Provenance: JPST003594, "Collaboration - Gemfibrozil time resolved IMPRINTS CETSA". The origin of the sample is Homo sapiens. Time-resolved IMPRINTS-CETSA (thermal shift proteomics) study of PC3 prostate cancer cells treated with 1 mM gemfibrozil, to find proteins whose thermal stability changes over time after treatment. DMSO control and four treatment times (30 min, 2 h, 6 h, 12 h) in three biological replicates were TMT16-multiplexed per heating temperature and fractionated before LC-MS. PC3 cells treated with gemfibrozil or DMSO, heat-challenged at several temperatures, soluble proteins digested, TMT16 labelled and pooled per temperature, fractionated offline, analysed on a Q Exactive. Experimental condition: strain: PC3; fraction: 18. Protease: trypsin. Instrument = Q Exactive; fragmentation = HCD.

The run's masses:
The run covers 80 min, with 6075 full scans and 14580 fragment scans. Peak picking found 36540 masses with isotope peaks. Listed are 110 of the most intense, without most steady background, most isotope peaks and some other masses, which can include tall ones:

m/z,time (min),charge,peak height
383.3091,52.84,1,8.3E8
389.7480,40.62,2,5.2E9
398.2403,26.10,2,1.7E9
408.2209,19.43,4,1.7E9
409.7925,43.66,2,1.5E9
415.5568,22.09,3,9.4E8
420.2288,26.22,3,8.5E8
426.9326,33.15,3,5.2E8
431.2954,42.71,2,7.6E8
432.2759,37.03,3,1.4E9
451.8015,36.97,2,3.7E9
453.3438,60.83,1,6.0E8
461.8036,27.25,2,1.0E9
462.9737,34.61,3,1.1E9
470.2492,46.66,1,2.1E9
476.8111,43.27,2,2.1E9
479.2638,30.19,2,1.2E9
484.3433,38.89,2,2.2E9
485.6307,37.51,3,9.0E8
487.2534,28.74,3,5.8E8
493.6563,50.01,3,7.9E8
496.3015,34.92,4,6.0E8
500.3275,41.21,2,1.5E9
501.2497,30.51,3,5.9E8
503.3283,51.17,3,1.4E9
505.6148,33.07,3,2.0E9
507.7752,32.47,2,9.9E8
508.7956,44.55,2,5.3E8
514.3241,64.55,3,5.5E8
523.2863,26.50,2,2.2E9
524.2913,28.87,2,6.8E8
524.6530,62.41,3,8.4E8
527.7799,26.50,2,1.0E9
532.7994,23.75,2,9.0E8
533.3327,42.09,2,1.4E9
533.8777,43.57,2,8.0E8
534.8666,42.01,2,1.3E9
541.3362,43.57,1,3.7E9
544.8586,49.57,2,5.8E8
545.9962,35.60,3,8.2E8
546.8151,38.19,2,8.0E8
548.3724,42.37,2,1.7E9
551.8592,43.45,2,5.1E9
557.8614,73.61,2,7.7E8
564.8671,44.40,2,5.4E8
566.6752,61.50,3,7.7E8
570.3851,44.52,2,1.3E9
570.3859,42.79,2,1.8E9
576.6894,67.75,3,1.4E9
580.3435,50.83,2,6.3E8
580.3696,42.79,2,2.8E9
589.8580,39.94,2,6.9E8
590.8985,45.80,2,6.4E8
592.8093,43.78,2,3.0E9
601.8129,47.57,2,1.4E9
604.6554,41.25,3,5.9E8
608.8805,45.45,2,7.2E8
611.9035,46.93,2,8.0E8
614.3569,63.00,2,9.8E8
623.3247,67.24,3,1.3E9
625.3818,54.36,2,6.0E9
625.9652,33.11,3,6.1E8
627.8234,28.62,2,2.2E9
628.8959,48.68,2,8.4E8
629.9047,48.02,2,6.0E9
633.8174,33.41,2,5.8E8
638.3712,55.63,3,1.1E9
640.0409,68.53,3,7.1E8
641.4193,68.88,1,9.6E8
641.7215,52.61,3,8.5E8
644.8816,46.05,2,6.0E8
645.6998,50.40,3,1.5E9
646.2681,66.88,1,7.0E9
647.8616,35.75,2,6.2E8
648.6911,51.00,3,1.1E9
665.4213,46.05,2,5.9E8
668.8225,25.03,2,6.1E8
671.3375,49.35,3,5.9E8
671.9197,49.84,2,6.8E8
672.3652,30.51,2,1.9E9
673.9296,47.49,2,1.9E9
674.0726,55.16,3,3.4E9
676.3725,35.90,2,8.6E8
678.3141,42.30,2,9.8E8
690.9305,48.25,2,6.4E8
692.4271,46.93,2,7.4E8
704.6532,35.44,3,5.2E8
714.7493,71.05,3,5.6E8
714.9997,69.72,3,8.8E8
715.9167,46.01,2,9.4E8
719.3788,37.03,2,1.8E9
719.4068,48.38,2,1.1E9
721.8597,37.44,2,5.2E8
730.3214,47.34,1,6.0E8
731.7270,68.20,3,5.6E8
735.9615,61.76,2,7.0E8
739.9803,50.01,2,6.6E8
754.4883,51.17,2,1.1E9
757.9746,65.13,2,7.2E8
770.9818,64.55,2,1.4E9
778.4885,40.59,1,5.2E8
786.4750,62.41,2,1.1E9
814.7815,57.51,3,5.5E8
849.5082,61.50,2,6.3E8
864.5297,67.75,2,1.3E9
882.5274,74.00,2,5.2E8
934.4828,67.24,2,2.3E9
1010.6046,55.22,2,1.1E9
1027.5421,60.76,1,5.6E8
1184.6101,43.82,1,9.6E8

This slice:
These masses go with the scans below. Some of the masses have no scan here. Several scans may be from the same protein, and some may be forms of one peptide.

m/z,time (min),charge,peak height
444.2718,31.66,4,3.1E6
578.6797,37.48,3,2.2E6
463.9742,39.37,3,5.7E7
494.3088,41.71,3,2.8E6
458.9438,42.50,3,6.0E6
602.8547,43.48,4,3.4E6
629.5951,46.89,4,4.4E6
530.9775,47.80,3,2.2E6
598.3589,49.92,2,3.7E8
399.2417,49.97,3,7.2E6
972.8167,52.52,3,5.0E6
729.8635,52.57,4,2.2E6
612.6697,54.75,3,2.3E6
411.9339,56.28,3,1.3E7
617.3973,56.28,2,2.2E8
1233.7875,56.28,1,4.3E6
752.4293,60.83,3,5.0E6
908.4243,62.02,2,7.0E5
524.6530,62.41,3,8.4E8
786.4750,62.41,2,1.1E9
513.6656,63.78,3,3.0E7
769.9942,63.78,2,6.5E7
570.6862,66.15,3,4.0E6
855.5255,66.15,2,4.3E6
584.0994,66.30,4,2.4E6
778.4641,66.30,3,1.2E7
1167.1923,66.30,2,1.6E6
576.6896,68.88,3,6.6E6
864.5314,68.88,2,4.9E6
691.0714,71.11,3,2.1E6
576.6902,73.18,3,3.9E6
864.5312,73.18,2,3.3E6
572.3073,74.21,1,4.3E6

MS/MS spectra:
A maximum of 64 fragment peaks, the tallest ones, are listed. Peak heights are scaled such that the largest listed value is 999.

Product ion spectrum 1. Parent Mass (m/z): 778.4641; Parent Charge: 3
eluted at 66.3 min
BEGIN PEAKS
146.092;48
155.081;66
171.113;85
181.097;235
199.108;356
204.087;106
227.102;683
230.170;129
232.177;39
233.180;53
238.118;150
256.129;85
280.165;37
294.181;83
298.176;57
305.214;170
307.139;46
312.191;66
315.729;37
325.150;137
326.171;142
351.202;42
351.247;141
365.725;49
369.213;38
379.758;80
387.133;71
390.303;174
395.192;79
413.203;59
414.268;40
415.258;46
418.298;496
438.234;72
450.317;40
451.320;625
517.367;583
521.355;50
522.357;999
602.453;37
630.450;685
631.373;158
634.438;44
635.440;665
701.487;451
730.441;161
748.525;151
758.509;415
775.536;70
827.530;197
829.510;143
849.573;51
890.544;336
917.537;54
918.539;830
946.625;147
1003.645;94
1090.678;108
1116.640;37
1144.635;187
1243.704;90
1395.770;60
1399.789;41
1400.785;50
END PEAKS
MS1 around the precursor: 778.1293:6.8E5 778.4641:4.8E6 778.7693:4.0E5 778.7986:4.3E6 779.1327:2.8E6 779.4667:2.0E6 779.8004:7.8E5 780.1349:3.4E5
Top hit: [TMTpro]-IVLAGC[Carbamidomethyl]PEVSGPTLLAK[TMTpro] (confident)
Source protein: Trans-3-hydroxy-L-proline dehydratase (L3HYPDH, Q96EM0)
Peak assignments:
155.081: internal GP
171.113: internal PT-CO
181.097: internal PT-H2O
199.108: internal PT
227.102: internal PE
238.118: internal GPT-H2O
256.129: internal GPT
294.181: internal PTL-H2O
305.214: tag ion
312.191: internal PTL
326.171: internal PEV
369.213: internal GPTL
387.133: internal C[Carbamidomethyl]PE
390.303: a1
413.203: internal PEVS
418.298: b1
451.320: y1
517.367: b2
522.357: y2
602.453: a3
630.450: b3
635.440: y3
701.487: b4
748.525: y4
758.509: b5
849.573: y5
890.544: a6
918.539: b6
946.625: y6
1003.645: y7
1090.678: y8
1116.640: a8
1144.635: b8
1243.704: b9

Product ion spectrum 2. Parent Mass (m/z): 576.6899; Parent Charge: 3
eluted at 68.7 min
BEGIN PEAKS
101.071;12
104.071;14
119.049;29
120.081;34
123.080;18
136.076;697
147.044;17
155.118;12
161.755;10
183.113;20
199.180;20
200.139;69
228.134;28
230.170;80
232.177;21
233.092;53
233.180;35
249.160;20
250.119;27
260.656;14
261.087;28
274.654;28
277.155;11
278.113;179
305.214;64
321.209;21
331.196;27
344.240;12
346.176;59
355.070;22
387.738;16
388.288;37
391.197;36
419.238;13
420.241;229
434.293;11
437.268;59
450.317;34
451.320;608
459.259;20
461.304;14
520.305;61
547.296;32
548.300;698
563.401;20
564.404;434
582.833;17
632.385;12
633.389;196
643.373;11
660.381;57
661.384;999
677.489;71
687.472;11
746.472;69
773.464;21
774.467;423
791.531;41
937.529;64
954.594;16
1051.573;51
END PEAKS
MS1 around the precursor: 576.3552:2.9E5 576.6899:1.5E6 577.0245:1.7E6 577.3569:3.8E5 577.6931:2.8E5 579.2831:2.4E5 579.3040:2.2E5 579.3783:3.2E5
Top hit: [TMTpro]-DQLIYNLLK[TMTpro] (confident)
Source protein: L-lactate dehydrogenase A chain (LDHA, P00338)
Peak assignments:
101.071: immonium Q
136.076: immonium Y
200.139: internal NL-CO
228.134: internal NL
249.160: internal IY-CO
250.119: internal YN-CO
277.155: internal IY
278.113: internal YN
305.214: tag ion
391.197: internal IYN
420.241: b1
434.293: y1-NH3
451.320: y1
520.305: a2
548.300: b2
564.404: y2
633.389: a3
643.373: b3-H2O
661.384: b3
677.489: y3
746.472: a4
774.467: b4
791.531: y4
937.529: b5
954.594: y5
1051.573: b6

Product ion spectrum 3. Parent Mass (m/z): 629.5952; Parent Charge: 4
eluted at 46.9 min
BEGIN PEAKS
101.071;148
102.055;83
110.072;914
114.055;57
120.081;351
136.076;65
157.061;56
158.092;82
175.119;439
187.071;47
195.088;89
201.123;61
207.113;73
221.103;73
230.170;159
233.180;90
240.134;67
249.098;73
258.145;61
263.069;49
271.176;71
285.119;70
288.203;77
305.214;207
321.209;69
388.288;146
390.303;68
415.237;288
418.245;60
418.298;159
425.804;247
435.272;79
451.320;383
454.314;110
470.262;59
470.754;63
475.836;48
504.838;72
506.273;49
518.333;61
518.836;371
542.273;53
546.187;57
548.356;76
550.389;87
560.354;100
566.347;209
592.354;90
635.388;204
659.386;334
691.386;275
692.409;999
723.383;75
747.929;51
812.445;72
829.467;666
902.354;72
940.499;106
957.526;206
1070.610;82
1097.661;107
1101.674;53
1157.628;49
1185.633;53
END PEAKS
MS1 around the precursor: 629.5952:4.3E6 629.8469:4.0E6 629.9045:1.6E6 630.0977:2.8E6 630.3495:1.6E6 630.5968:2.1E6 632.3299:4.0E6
Top hit: [TMTpro]-LK[TMTpro]GEM[Oxidation]M[Oxidation]DLQHGSLFLR (confident)
Source protein: L-lactate dehydrogenase A chain (LDHA, P00338)
Peak assignments:
101.071: immonium Q
102.055: immonium E
110.072: immonium H
120.081: immonium F
158.092: y1-NH3
175.119: y1
187.071: internal GE
195.088: internal HG
201.123: internal SL
240.134: internal GSL-H2O
258.145: internal GSL
263.069: internal M[Oxidation]D
271.176: y2-NH3
288.203: y2
305.214: tag ion
390.303: a1
415.237: y7++
418.245: y3-NH3
418.298: b1
425.804: b2++
435.272: y3
454.314: b3++
470.262: y8-H2O++
470.754: y8-NH3++
518.836: b4++
548.356: y4
592.354: b5++
635.388: y5
692.409: y6
723.383: b7++
812.445: y7-NH3
829.467: y7
940.499: y8-NH3
957.526: y8
1070.610: y9
1185.633: y10

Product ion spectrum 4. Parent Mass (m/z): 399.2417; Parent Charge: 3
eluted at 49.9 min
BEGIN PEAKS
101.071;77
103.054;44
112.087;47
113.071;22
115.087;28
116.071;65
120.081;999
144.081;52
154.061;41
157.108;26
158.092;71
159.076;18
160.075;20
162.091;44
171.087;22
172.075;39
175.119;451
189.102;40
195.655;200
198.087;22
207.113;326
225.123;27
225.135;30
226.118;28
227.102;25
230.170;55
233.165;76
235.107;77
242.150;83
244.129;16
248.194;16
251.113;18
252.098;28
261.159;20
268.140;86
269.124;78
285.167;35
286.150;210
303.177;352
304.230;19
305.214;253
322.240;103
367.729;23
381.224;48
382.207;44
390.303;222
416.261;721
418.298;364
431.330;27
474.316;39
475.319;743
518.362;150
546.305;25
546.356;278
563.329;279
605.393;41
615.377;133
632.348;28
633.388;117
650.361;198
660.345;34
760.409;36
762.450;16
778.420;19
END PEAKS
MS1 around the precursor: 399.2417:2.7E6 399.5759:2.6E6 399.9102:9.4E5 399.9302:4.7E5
Top hit: [TMTpro]-IGASFLQR (confident)
Source protein: Aspartate aminotransferase, mitochondrial (GOT2, P00505)
Peak assignments:
101.071: immonium Q
112.087: immonium R-NH3
120.081: immonium F
157.108: y1-H2O
158.092: y1-NH3
159.076: internal AS
175.119: y1
207.113: internal SF-CO
233.165: internal FL-CO
235.107: internal SF
242.150: internal LQ
261.159: internal FL
285.167: y2-H2O
286.150: y2-NH3
303.177: y2
305.214: tag ion
390.303: a1
416.261: y3
418.298: b1
475.319: b2
518.362: a3
546.305: y4-NH3
546.356: b3
563.329: y4
605.393: a4
615.377: b4-H2O
632.348: y5-H2O
633.388: b4
650.361: y5
760.409: y7-H2O
762.450: b5-H2O
778.420: y7

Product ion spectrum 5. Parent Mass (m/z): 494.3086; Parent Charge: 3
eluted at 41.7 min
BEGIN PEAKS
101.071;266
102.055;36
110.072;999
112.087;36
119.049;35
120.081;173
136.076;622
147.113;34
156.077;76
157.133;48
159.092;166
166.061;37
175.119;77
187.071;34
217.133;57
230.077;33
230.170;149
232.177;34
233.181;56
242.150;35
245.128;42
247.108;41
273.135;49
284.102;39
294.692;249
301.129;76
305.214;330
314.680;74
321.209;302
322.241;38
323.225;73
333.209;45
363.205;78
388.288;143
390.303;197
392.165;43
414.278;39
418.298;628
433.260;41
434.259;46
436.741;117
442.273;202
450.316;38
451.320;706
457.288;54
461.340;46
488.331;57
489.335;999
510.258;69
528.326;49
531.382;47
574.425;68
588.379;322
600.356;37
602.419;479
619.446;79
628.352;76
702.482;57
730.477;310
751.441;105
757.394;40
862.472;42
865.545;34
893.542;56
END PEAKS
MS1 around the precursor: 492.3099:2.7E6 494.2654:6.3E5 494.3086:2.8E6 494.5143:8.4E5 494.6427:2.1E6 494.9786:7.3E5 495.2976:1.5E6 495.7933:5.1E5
Top hit: [TMTpro]-IALQYHK[TMTpro] (confident)
Source protein: Trans-3-hydroxy-L-proline dehydratase (L3HYPDH, Q96EM0)
Peak assignments:
101.071: immonium Q
110.072: immonium H
136.076: immonium Y
242.150: internal LQ
273.135: internal YH-CO
294.692: y2++
301.129: internal YH
305.214: tag ion
390.303: a1
418.298: b1
451.320: y1
461.340: a2
489.335: b2
574.425: a3
588.379: y2
602.419: b3
702.482: a4
730.477: b4
751.441: y3
862.472: y4-NH3
865.545: a5
893.542: b5

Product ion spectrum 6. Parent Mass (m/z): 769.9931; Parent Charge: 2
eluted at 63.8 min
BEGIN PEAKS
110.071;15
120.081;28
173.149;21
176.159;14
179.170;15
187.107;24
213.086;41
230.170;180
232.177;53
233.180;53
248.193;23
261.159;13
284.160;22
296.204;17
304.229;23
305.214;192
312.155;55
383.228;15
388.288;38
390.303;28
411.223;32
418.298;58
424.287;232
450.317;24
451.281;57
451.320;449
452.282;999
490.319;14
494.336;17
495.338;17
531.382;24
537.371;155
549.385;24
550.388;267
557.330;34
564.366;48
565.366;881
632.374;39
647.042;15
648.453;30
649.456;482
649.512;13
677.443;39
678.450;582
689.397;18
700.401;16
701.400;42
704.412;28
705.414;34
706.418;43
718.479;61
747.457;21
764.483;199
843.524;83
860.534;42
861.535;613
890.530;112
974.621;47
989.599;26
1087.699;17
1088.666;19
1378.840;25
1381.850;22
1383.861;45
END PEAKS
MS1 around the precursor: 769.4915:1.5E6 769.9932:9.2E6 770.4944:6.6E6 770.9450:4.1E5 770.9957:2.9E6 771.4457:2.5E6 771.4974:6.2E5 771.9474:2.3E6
Top hit: [TMTpro]-FIIPN[Deamidated]VVK[TMTpro] (confident)
Source protein: L-lactate dehydrogenase A chain (LDHA, P00338)
Peak assignments:
120.081: immonium F
213.086: internal PN[Deamidated]
305.214: tag ion
312.155: internal PN[Deamidated]V
411.223: internal PN[Deamidated]VV
424.287: a1
451.320: y1
452.282: b1
537.371: a2
550.388: y2
565.366: b2
649.456: y3
678.450: b3
747.457: y4-NH3
764.483: y4
861.535: y5
890.530: b5
974.621: y6
989.599: b6
1087.699: y7
1088.666: b7

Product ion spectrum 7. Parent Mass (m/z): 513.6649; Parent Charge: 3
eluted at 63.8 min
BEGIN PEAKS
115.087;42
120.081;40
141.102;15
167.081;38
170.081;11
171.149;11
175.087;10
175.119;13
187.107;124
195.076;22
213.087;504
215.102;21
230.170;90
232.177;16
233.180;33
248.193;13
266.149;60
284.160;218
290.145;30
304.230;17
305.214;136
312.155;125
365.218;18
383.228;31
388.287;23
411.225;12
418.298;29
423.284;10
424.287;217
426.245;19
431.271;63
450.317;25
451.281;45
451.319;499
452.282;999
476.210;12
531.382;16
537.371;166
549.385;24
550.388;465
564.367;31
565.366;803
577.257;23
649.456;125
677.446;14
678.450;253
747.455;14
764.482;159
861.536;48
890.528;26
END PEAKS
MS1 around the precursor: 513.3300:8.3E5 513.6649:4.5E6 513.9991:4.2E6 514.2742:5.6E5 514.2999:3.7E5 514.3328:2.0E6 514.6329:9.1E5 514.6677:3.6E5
Same neutral mass as scan 6, at another charge and at about the same time. Shared peaks include scan 6's b2, b3, b5, y1, y2, y3, y4 and y5.
Top hit: [TMTpro]-FIIPN[Deamidated]VVK[TMTpro] (confident)
Source protein: L-lactate dehydrogenase A chain (LDHA, P00338)
Peak assignments:
120.081: immonium F
187.107: internal N[Deamidated]V-CO
213.087: internal PN[Deamidated]
215.102: internal N[Deamidated]V
305.214: tag ion
312.155: internal PN[Deamidated]V
411.225: internal PN[Deamidated]VV
424.287: a1
431.271: y5++
451.319: y1
452.282: b1
537.371: a2
550.388: y2
565.366: b2
649.456: y3
678.450: b3
747.455: y4-NH3
764.482: y4
861.536: y5
890.528: b5

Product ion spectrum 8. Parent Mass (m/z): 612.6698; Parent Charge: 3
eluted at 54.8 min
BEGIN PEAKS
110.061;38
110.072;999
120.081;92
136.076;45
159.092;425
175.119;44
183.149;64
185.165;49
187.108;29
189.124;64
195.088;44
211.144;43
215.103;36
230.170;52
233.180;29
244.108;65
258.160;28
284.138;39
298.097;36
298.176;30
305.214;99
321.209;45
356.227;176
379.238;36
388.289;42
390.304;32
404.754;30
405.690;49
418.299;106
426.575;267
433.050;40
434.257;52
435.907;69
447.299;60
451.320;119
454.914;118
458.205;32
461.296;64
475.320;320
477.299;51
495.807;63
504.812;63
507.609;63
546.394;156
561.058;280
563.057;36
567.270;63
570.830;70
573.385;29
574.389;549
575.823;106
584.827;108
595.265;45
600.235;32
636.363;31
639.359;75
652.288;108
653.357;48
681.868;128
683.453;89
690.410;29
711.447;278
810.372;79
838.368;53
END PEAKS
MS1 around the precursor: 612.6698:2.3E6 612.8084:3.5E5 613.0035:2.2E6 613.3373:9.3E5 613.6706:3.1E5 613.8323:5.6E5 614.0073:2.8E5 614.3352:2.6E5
Top hit: [TMTpro]-LGVHPLSC[Carbamidomethyl]HGWVLG (confident)
Source protein: L-lactate dehydrogenase A chain (LDHA, P00338)
Peak assignments:
110.072: immonium H
159.092: immonium W
183.149: internal PL-CO
189.124: y2
195.088: internal HG
211.144: internal PL
244.108: internal GW
298.097: internal C[Carbamidomethyl]H
298.176: internal PLS
305.214: tag ion
356.227: b4++
390.304: a1
404.754: b5++
418.299: b1
458.205: internal PLSC[Carbamidomethyl]
461.296: b6++
475.320: b2
495.807: b7-H2O++
504.812: b7++
546.394: a3
574.389: b3
575.823: b8-H2O++
584.827: b8++
595.265: internal PLSC[Carbamidomethyl]H
652.288: internal PLSC[Carbamidomethyl]HG
653.357: b9++
681.868: b10++
683.453: a4
711.447: b4

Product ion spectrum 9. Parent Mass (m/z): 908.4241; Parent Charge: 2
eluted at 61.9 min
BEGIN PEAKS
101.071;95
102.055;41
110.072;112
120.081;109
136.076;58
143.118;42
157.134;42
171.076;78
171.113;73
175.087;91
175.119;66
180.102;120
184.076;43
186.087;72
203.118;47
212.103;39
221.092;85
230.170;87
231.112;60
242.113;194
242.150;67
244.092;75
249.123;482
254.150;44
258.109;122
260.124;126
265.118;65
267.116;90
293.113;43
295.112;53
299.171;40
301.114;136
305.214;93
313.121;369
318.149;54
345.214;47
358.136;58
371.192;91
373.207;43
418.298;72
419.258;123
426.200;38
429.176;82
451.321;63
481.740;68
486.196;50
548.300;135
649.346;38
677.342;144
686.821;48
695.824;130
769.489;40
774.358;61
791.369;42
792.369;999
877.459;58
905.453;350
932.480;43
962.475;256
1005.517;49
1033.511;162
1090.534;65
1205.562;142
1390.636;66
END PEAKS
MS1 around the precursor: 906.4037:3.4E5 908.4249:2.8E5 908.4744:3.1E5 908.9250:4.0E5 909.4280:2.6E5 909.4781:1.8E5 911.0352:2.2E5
Top hit: [TMTpro]-NEEDIGAGDQGLM[Oxidation]F (confident)
Source protein: S-adenosylmethionine synthase isoform type-2 (MAT2A, P31153)
Peak assignments:
101.071: immonium Q
102.055: immonium E
120.081: immonium F
143.118: internal IG-CO
171.113: internal IG
186.087: internal QG
242.150: internal IGA
244.092: internal DQ
249.123: y2-CH4SO
295.112: y2-H2O
299.171: internal QGL
301.114: internal GDQ
305.214: tag ion
313.121: y2
318.149: internal GLM[Oxidation]
358.136: internal GDQG
419.258: b1
548.300: b2
649.346: a3
677.342: b3
774.358: b4-H2O
792.369: b4
877.459: a5
905.453: b5
962.475: b6
1005.517: a7
1033.511: b7
1090.534: b8
1205.562: b9
1390.636: b11

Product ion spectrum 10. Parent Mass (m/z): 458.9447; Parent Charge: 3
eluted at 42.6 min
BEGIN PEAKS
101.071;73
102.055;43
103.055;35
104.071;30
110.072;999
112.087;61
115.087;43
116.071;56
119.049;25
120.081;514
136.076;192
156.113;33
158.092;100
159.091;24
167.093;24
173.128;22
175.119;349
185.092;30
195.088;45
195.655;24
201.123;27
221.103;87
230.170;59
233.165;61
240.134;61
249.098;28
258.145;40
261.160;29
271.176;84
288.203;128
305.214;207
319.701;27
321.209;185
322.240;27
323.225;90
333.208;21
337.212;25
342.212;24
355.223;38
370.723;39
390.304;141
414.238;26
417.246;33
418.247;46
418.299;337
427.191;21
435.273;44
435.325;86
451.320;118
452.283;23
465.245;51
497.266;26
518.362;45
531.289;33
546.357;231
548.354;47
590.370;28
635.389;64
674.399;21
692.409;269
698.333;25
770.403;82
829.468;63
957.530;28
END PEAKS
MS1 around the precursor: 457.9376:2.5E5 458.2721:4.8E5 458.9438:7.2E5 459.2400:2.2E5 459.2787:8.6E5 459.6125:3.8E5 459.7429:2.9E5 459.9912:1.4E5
Compared with scan 3, the neutral mass is about 1140.54 Da lighter. Recurring here: scan 3's y1, y2, y3, y4, y5, y6, y7 and y8.
Top hit: [TMTpro]-LQHGSLFLR (confident)
Source protein: L-lactate dehydrogenase A chain (LDHA, P00338)
Peak assignments:
101.071: immonium Q
110.072: immonium H
112.087: immonium R-NH3
120.081: immonium F
158.092: y1-NH3
167.093: internal HG-CO
173.128: internal SL-CO
175.119: y1
195.088: internal HG
201.123: internal SL
233.165: internal LF-CO
240.134: internal GSL-H2O
258.145: internal GSL
261.160: internal LF
271.176: y2-NH3
288.203: y2
305.214: tag ion
333.208: b3-H2O++
342.212: b3++
370.723: b4++
390.304: a1
414.238: b5++
418.247: y3-NH3
418.299: b1
435.273: y3
518.362: a2
546.357: b2
548.354: y4
635.389: y5
674.399: y6-H2O
692.409: y6
829.468: y7
957.530: y8

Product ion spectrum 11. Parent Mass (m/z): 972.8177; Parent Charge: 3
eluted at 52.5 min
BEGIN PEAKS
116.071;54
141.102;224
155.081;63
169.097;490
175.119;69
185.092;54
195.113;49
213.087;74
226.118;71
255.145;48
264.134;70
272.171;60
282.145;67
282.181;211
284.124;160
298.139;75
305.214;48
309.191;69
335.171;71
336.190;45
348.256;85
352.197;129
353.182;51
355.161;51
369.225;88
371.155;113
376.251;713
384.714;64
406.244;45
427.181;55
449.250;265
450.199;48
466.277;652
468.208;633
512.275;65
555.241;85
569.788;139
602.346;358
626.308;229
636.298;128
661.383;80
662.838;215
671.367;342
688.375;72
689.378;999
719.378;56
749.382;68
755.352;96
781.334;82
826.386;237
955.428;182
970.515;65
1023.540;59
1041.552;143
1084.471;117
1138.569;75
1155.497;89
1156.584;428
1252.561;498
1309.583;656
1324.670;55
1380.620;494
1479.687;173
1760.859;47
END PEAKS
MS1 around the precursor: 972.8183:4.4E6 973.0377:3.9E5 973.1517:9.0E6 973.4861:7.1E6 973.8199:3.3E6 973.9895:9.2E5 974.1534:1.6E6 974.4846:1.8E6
Top hit: [TMTpro]-APESPPSADPALVAGPAEEAEC[Carbamidomethyl]PPPR (confident)
Source protein: DNA-directed RNA polymerase II subunit GRINL1A, isoforms 4/5 (POLR2M, Q6EEV4)
Peak assignments:
141.102: internal PA-CO
155.081: internal GP
169.097: internal PA
175.119: y1
185.092: internal SP
195.113: internal PP
213.087: internal DP
226.118: internal AGP
255.145: y2-NH3
264.134: internal SPP-H2O
272.171: y2
282.145: internal SPP
282.181: internal PAL
284.124: internal ADP
298.139: internal PAE
305.214: tag ion
348.256: a1
352.197: y3-NH3
353.182: internal PPSA
355.161: internal ADPA
369.225: y3
371.155: internal PSAD
376.251: b1
427.181: internal PAEE
449.250: y4-NH3
466.277: y4
468.208: internal PPSAD
602.346: b3
626.308: y5
661.383: a4
671.367: b4-H2O
689.378: b4
755.352: y6
826.386: y7
955.428: y8
970.515: b7
1023.540: b8-H2O
1041.552: b8
1084.471: y9
1138.569: b9-H2O
1156.584: b9
1252.561: y11
1309.583: y12
1324.670: b11
1380.620: y13
1479.687: y14
1760.859: y17

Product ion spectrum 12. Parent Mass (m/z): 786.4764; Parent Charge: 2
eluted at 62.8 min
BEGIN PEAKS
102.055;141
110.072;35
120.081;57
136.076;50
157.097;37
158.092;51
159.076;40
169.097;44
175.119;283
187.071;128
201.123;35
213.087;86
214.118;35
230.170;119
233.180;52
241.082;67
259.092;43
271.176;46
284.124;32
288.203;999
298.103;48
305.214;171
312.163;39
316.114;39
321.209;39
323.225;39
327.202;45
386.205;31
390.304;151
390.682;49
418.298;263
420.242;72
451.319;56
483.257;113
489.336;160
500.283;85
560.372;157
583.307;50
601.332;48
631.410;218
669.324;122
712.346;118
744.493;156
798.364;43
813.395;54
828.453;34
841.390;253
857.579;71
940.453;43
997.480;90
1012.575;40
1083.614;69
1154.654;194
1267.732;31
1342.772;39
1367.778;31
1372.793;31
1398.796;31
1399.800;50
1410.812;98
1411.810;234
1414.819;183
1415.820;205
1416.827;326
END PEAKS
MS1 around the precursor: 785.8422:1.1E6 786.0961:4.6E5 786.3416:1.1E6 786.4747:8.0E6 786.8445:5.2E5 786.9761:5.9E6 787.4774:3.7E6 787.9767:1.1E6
Top hit: [TMTpro]-IAAAILNTPDLR (confident)
Source protein: Aspartate aminotransferase, mitochondrial (GOT2, P00505)
Peak assignments:
158.092: y1-NH3
175.119: y1
213.087: internal PD
214.118: internal AAA
271.176: y2-NH3
288.203: y2
305.214: tag ion
327.202: internal AAAI
386.205: y3-NH3
390.304: a1
418.298: b1
483.257: y4-NH3
489.336: b2
500.283: y4
560.372: b3
601.332: y5
631.410: b4
744.493: b5
828.453: y7
857.579: b6
1012.575: y9
1083.614: y10
1154.654: y11
1267.732: b10-NH3

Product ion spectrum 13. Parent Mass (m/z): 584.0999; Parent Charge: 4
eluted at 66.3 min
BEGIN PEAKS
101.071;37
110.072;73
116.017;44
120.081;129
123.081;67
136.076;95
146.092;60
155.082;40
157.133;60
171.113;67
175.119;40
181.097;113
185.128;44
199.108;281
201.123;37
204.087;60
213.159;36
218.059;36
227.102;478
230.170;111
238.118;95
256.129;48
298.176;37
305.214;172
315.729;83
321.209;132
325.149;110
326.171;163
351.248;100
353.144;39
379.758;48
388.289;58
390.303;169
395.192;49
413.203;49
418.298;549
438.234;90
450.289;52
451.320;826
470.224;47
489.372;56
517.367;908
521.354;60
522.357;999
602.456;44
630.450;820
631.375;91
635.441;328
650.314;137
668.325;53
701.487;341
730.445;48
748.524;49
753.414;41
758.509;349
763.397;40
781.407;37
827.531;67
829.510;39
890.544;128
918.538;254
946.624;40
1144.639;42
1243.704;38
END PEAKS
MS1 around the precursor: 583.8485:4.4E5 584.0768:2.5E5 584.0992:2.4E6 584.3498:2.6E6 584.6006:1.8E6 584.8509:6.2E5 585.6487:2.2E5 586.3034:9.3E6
Same neutral mass as scan 1, in a different charge state and at about the same time. Shared peaks include scan 1's b6, b8, b9, y1, y2, y3, y4 and y6.
Top hit: [TMTpro]-IVLAGC[Carbamidomethyl]PEVSGPTLLAK[TMTpro] (confident)
Source protein: Trans-3-hydroxy-L-proline dehydratase (L3HYPDH, Q96EM0)
Peak assignments:
155.082: internal GP
157.133: internal LA-CO
171.113: internal PT-CO
181.097: internal PT-H2O
185.128: internal LA
199.108: internal PT
213.159: internal VL
218.059: internal GC[Carbamidomethyl]
227.102: internal PE
238.118: internal GPT-H2O
256.129: internal GPT
305.214: tag ion
326.171: internal PEV
390.303: a1
413.203: internal PEVS
418.298: b1
451.320: y1
470.224: internal PEVSG
489.372: a2
517.367: b2
522.357: y2
602.456: a3
630.450: b3
635.441: y3
701.487: b4
748.524: y4
758.509: b5
890.544: a6
918.538: b6
946.624: y6
1144.639: b8
1243.704: b9

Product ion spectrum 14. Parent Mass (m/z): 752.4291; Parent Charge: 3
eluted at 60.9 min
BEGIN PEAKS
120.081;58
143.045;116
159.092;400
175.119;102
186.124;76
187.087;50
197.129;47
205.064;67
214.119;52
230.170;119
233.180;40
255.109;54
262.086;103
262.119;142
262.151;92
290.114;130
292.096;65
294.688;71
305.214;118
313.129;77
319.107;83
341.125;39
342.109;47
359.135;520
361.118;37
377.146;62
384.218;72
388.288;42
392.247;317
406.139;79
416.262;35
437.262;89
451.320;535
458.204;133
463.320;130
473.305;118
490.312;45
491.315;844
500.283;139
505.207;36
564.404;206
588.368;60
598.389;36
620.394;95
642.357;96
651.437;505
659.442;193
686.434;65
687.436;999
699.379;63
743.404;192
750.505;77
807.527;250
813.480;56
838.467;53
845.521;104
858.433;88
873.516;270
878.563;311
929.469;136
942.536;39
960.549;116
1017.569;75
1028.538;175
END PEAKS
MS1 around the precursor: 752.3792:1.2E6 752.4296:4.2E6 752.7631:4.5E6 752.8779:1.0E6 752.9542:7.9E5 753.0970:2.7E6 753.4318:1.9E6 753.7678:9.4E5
Top hit: [TMTpro]-SVPVWSGM[Oxidation]NVAGVSLK[TMTpro] (confident)
Source protein: L-lactate dehydrogenase A chain (LDHA, P00338)
Peak assignments:
159.092: immonium W
186.124: internal NV-CO
197.129: internal VP
205.064: internal GM[Oxidation]
214.119: internal NV
262.086: internal M[Oxidation]N
292.096: internal SGM[Oxidation]
305.214: tag ion
319.107: internal GM[Oxidation]N
392.247: b1
406.139: internal SGM[Oxidation]N
451.320: y1
463.320: a2
473.305: b2-H2O
491.315: b2
564.404: y2
588.368: b3
651.437: y3
659.442: a4
687.436: b4
750.505: y4
807.527: y5
845.521: a5
873.516: b5
878.563: y6
942.536: b6-H2O
960.549: b6
1017.569: b7

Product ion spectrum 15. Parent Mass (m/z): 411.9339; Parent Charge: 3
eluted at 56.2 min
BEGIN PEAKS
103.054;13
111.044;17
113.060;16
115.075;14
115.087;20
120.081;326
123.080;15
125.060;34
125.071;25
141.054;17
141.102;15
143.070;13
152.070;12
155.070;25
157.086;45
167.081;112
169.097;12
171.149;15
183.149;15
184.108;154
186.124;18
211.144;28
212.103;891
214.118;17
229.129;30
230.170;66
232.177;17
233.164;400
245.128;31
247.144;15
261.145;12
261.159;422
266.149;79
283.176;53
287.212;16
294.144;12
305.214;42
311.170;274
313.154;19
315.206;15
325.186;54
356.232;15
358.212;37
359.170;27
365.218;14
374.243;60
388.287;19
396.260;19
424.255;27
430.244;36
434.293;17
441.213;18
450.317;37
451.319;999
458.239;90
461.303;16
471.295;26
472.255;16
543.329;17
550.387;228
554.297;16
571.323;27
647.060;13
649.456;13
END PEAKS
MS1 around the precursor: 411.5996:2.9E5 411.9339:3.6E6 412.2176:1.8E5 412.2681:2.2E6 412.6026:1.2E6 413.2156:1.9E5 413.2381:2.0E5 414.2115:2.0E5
Against scan 6, this peptide measures about 305.19 Da lighter. Shared peaks include that scan's y1, y2 and y3.
Top hit: FIIPNVVK[TMTpro] (confident)
Source protein: L-lactate dehydrogenase A chain (LDHA, P00338)
Peak assignments:
120.081: immonium F
183.149: internal IP-CO
184.108: internal PN-CO
186.124: internal NV-CO
211.144: internal IP
212.103: internal PN
214.118: internal NV
233.164: a2
261.159: b2
305.214: tag ion
311.170: internal PNV
325.186: internal IPN
356.232: b3-H2O
374.243: b3
424.255: internal IPNV
434.293: y1-NH3
451.319: y1
471.295: b4
550.387: y2
649.456: y3

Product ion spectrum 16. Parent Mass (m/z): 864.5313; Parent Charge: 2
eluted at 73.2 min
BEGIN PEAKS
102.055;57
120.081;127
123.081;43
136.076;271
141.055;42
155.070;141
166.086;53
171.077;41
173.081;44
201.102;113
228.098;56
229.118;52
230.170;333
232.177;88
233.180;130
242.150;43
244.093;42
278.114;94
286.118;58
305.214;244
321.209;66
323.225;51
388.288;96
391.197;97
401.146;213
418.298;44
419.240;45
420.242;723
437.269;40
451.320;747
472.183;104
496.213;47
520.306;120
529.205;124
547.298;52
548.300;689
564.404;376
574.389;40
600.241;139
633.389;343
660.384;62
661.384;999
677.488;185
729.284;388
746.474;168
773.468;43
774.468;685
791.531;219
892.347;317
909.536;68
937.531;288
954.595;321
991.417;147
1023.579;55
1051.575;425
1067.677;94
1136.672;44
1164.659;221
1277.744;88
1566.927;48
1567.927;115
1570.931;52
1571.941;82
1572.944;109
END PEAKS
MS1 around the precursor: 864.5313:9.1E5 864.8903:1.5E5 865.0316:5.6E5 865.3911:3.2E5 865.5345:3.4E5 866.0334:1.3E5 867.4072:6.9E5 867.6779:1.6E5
The same neutral mass as scan 2, at another charge, but 4 min later. Shared peaks include that scan's b4, b5, b6, y1, y2, y3, y4 and y5.
Top hit: [TMTpro]-DQLIYNLLK[TMTpro] (confident)
Source protein: L-lactate dehydrogenase A chain (LDHA, P00338)
Peak assignments:
136.076: immonium Y
242.150: internal QL
278.114: internal YN
305.214: tag ion
391.197: internal IYN
420.242: b1
451.320: y1
520.306: a2
548.300: b2
564.404: y2
633.389: a3
661.384: b3
677.488: y3
746.474: a4
774.468: b4
791.531: y4
909.536: a5
937.531: b5
954.595: y5
1023.579: a6
1051.575: b6
1067.677: y6
1164.659: b7
1277.744: b8

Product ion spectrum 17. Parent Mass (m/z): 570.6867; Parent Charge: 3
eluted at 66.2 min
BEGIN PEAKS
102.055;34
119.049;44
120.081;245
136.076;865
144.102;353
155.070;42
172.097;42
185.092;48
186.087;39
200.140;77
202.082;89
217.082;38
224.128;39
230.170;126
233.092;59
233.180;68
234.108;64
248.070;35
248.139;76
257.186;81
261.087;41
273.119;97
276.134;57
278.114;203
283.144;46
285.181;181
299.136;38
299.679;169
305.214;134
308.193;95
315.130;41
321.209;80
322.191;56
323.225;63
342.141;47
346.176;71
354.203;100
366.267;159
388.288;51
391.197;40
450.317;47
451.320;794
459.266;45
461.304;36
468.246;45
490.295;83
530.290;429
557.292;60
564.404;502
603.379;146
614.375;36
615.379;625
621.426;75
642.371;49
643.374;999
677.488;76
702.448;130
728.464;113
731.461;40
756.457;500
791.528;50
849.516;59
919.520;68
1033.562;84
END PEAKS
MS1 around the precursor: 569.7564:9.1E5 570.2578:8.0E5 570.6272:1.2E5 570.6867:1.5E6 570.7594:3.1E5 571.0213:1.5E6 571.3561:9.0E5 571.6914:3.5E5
Compared with scan 2, the neutral mass is about 18.01 Da lighter. Recurring here: that scan's y1, y2, y3 and y4. Moved by the same mass: scan 2's b2 to 530.290, b3 to 643.374, b4 to 756.457, b5 to 919.520, b6 to 1033.562.
Top hit: [TMTpro]-D[Dehydrated]QLIYNLLK[TMTpro] (probable)
Source protein: L-lactate dehydrogenase A chain (LDHA, P00338)
Peak assignments:
136.076: immonium Y
278.114: internal YN
305.214: tag ion
391.197: internal IYN
451.320: y1
530.290: b2
564.404: y2
615.379: a3
643.374: b3
677.488: y3
728.464: a4
756.457: b4
791.528: y4
919.520: b5
1033.562: b6

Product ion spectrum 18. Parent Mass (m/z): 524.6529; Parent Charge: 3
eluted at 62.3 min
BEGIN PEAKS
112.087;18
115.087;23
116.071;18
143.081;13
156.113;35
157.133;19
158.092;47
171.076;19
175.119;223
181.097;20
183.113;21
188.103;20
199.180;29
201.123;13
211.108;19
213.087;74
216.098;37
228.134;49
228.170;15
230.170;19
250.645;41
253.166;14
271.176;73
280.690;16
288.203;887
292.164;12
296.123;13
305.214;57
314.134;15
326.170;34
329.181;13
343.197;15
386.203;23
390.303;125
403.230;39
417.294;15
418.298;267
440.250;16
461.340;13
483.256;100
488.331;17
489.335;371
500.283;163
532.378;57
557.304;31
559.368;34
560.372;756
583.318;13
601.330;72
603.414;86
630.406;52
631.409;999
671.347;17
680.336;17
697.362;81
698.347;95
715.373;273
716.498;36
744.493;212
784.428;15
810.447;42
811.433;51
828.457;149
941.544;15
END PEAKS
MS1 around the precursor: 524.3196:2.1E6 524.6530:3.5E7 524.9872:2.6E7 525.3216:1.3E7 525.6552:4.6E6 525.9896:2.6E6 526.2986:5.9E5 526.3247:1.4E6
The same neutral mass as scan 12, at another charge. Recurring here: that scan's b3, b4, b5, y1, y2, y4, y5 and y7.
Top hit: [TMTpro]-IAAAILNTPDLR (confident)
Source protein: Aspartate aminotransferase, mitochondrial (GOT2, P00505)
Peak assignments:
112.087: immonium R-NH3
115.087: internal AA-CO
143.081: internal AA
158.092: y1-NH3
175.119: y1
188.103: internal NT-CO
213.087: internal PD
216.098: internal NT
228.134: internal LN
250.645: y4++
271.176: y2-NH3
288.203: y2
292.164: y5-H2O++
296.123: internal TPD-H2O
305.214: tag ion
314.134: internal TPD
326.170: internal PDL
329.181: internal LNT
386.203: y3-NH3
390.303: a1
403.230: y3
418.298: b1
461.340: a2
483.256: y4-NH3
489.335: b2
500.283: y4
532.378: a3
560.372: b3
583.318: y5-H2O
601.330: y5
603.414: a4
631.409: b4
697.362: y6-H2O
698.347: y6-NH3
715.373: y6
716.498: a5
744.493: b5
810.447: y7-H2O
811.433: y7-NH3
828.457: y7
941.544: y8

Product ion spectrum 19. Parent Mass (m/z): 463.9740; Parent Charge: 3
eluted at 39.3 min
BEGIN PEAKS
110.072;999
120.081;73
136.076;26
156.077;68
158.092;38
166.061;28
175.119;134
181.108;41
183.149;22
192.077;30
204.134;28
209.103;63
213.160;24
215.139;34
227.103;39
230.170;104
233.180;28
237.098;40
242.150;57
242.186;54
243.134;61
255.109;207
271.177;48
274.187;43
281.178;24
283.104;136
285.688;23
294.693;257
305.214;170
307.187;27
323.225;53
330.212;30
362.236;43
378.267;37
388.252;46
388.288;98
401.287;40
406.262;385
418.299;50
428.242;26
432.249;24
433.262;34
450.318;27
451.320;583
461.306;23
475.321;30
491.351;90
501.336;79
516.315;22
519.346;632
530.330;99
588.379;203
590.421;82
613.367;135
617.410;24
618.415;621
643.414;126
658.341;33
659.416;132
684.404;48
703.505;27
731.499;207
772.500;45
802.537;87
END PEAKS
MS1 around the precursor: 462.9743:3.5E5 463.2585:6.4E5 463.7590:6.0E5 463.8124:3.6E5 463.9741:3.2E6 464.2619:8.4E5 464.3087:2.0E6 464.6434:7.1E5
Top hit: [TMTpro]-TIVLAHK[TMTpro] (confident)
Source protein: S-adenosylmethionine synthase isoform type-2 (MAT2A, P31153)
Peak assignments:
110.072: immonium H
181.108: internal AH-CO
209.103: internal AH
213.160: internal IV
294.693: y2++
305.214: tag ion
330.212: y3++
378.267: a1
406.262: b1
451.320: y1
491.351: a2
501.336: b2-H2O
519.346: b2
588.379: y2
590.421: a3
618.415: b3
659.416: y3
703.505: a4
731.499: b4
772.500: y4
802.537: b5

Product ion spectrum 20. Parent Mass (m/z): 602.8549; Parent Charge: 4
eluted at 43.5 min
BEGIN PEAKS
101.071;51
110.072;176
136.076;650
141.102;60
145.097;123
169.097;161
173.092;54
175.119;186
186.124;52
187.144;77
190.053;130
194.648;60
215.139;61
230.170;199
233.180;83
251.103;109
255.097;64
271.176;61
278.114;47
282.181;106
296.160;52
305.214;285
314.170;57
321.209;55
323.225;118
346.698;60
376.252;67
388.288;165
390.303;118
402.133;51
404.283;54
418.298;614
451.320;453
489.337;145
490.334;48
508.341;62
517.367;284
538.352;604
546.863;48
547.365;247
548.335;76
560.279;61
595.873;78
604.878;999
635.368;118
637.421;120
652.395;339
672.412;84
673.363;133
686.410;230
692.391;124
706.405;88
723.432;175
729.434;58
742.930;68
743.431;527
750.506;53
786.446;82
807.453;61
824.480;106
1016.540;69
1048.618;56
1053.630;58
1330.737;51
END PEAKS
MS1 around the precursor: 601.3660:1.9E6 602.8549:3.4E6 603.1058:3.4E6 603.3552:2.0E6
Top hit: [TMTpro]-IVSGK[TMTpro]DYNVTANSK[TMTpro] (confident)
Source protein: L-lactate dehydrogenase A chain (LDHA, P00338)
Peak assignments:
136.076: immonium Y
145.097: internal TA-CO
173.092: internal TA
278.114: internal YN
305.214: tag ion
390.303: a1
418.298: b1
451.320: y1
490.334: internal GK[TMTpro]
517.367: b2
538.352: y2
547.365: b5++
548.335: internal K[TMTpro]D
595.873: b6-H2O++
604.878: b6++
635.368: y3-NH3
652.395: y3
686.410: b7++
692.391: internal SGK[TMTpro]D
706.405: y4-NH3
723.432: y4
743.431: b8++
807.453: y5-NH3
824.480: y5

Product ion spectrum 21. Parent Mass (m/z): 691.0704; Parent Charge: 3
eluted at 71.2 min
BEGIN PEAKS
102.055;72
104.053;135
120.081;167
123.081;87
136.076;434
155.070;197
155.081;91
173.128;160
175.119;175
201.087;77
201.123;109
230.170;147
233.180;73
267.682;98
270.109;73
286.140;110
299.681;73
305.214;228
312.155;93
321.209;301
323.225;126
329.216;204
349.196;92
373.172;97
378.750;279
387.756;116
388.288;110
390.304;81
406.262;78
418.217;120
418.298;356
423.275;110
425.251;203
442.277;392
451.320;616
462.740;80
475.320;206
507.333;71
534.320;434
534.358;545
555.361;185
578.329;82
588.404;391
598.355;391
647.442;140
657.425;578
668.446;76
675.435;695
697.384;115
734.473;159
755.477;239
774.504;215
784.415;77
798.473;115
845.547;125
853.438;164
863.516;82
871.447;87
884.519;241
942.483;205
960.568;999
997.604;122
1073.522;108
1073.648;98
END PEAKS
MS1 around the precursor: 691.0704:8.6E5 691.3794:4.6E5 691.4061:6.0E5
Top hit: [TMTpro]-IGLSVADLAESIM[Oxidation]K[TMTpro] (confident)
Source protein: L-lactate dehydrogenase A chain (LDHA, P00338)
Peak assignments:
102.055: immonium E
104.053: immonium M
267.682: y2-CH4SO++
286.140: internal VAD
299.681: y2++
305.214: tag ion
373.172: internal SVAD
390.304: a1
418.298: b1
451.320: y1
475.320: b2
534.358: y2-CH4SO
588.404: b3
598.355: y2
647.442: a4
657.425: b4-H2O
675.435: b4
734.473: y4-CH4SO
774.504: b5
798.473: y4
845.547: b6
863.516: y5-CH4SO
960.568: b7
1073.648: b8

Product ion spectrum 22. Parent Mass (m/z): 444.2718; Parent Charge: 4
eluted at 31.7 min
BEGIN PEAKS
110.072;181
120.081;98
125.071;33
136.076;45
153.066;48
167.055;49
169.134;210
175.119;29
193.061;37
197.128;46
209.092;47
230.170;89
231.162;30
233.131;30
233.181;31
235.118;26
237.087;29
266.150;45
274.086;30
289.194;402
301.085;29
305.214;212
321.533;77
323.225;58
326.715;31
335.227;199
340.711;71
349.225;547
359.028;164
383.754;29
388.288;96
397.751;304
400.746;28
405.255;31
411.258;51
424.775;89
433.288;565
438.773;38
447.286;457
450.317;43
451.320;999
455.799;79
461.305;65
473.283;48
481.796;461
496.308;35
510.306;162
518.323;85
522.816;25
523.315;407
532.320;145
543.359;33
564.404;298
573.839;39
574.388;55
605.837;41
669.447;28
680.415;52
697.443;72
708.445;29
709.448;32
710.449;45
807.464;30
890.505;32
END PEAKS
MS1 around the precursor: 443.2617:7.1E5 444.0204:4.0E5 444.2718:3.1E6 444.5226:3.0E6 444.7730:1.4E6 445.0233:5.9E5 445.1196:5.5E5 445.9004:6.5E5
Top hit: [TMTpro]-RVHPVS[Dehydrated]TM[Oxidation]IK[TMTpro] (probable); or [TMTpro]-RVHPVST[Dehydrated]M[Oxidation]IK[TMTpro] (unlikely)
The doubt is over which residue is modified.
Source protein: L-lactate dehydrogenase A chain (LDHA, P00338)
Peak assignments, taking the likeliest candidate:
110.072: immonium H
169.134: internal PV-CO
197.128: internal PV
231.162: b1++
235.118: internal HP
266.150: internal PVS[Dehydrated]
305.214: tag ion
321.533: b6+++
340.711: b3-NH3++
349.225: b3++
397.751: b4++
438.773: b5-NH3++
447.286: b5++
451.320: y1
473.283: b6-NH3++
481.796: b6++
523.315: b7-H2O++
532.320: b7++
543.359: b2-NH3
564.404: y2
605.837: b8++
669.447: a3
680.415: b3-NH3
697.443: b3

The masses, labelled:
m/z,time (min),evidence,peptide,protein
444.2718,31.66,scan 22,[TMTpro]-RVHPVS[Dehydrated]TM[Oxidation]IK[TMTpro] (site uncertain),LDHA
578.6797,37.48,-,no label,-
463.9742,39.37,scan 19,[TMTpro]-TIVLAHK[TMTpro],MAT2A
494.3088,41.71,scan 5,[TMTpro]-IALQYHK[TMTpro],L3HYPDH
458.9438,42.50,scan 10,[TMTpro]-LQHGSLFLR,LDHA
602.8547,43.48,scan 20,[TMTpro]-IVSGK[TMTpro]DYNVTANSK[TMTpro],LDHA
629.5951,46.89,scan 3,[TMTpro]-LK[TMTpro]GEM[Oxidation]M[Oxidation]DLQHGSLFLR,LDHA
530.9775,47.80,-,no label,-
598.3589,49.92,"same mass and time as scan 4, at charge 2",[TMTpro]-IGASFLQR,GOT2
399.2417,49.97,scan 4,[TMTpro]-IGASFLQR,GOT2
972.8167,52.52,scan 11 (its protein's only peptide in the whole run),[TMTpro]-APESPPSADPALVAGPAEEAEC[Carbamidomethyl]PPPR,POLR2M (rests on one peptide)
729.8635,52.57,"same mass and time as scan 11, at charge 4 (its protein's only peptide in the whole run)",[TMTpro]-APESPPSADPALVAGPAEEAEC[Carbamidomethyl]PPPR,POLR2M (rests on one peptide)
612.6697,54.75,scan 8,[TMTpro]-LGVHPLSC[Carbamidomethyl]HGWVLG,LDHA
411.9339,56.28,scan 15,FIIPNVVK[TMTpro],LDHA
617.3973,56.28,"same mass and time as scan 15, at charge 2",FIIPNVVK[TMTpro],LDHA
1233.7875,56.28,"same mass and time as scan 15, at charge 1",FIIPNVVK[TMTpro],LDHA
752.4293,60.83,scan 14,[TMTpro]-SVPVWSGM[Oxidation]NVAGVSLK[TMTpro],LDHA
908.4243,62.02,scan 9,[TMTpro]-NEEDIGAGDQGLM[Oxidation]F,MAT2A
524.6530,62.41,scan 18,[TMTpro]-IAAAILNTPDLR,GOT2
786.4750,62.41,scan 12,[TMTpro]-IAAAILNTPDLR,GOT2
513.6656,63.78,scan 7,[TMTpro]-FIIPN[Deamidated]VVK[TMTpro],LDHA
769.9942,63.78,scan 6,[TMTpro]-FIIPN[Deamidated]VVK[TMTpro],LDHA
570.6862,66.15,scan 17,[TMTpro]-D[Dehydrated]QLIYNLLK[TMTpro],LDHA
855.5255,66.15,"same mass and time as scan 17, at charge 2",[TMTpro]-D[Dehydrated]QLIYNLLK[TMTpro],LDHA
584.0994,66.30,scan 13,[TMTpro]-IVLAGC[Carbamidomethyl]PEVSGPTLLAK[TMTpro],L3HYPDH
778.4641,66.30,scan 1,[TMTpro]-IVLAGC[Carbamidomethyl]PEVSGPTLLAK[TMTpro],L3HYPDH
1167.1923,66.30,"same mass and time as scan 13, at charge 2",[TMTpro]-IVLAGC[Carbamidomethyl]PEVSGPTLLAK[TMTpro],L3HYPDH
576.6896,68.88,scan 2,[TMTpro]-DQLIYNLLK[TMTpro],LDHA
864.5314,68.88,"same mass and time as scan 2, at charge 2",[TMTpro]-DQLIYNLLK[TMTpro],LDHA
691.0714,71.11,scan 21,[TMTpro]-IGLSVADLAESIM[Oxidation]K[TMTpro],LDHA
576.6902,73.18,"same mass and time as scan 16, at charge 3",[TMTpro]-DQLIYNLLK[TMTpro],LDHA
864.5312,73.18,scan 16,[TMTpro]-DQLIYNLLK[TMTpro],LDHA
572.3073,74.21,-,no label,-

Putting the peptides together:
- Scans 1, 5 and 13: 2 peptides of Trans-3-hydroxy-L-proline dehydratase (L3HYPDH, Q96EM0). These scans cover residues 34-50 and 281-287 of its 354 residues.
- Scans 2, 3, 6, 7, 8, 10, 14, 15, 16, 17, 20, 21 and 22: 9 peptides of L-lactate dehydrogenase A chain (LDHA, P00338). These scans cover residues 6-14, 58-73, 77-90, 119-126, 178-191, 197-212, 252-265 and 269-278 of its 332 residues.
- Scans 4, 12 and 18: 2 peptides of Aspartate aminotransferase, mitochondrial (GOT2, P00505). These scans cover residues 140-147 and 326-337 of its 430 residues.
- Scans 9 and 19: 2 peptides of S-adenosylmethionine synthase isoform type-2 (MAT2A, P31153). These scans cover residues 126-139 and 153-159 of its 395 residues.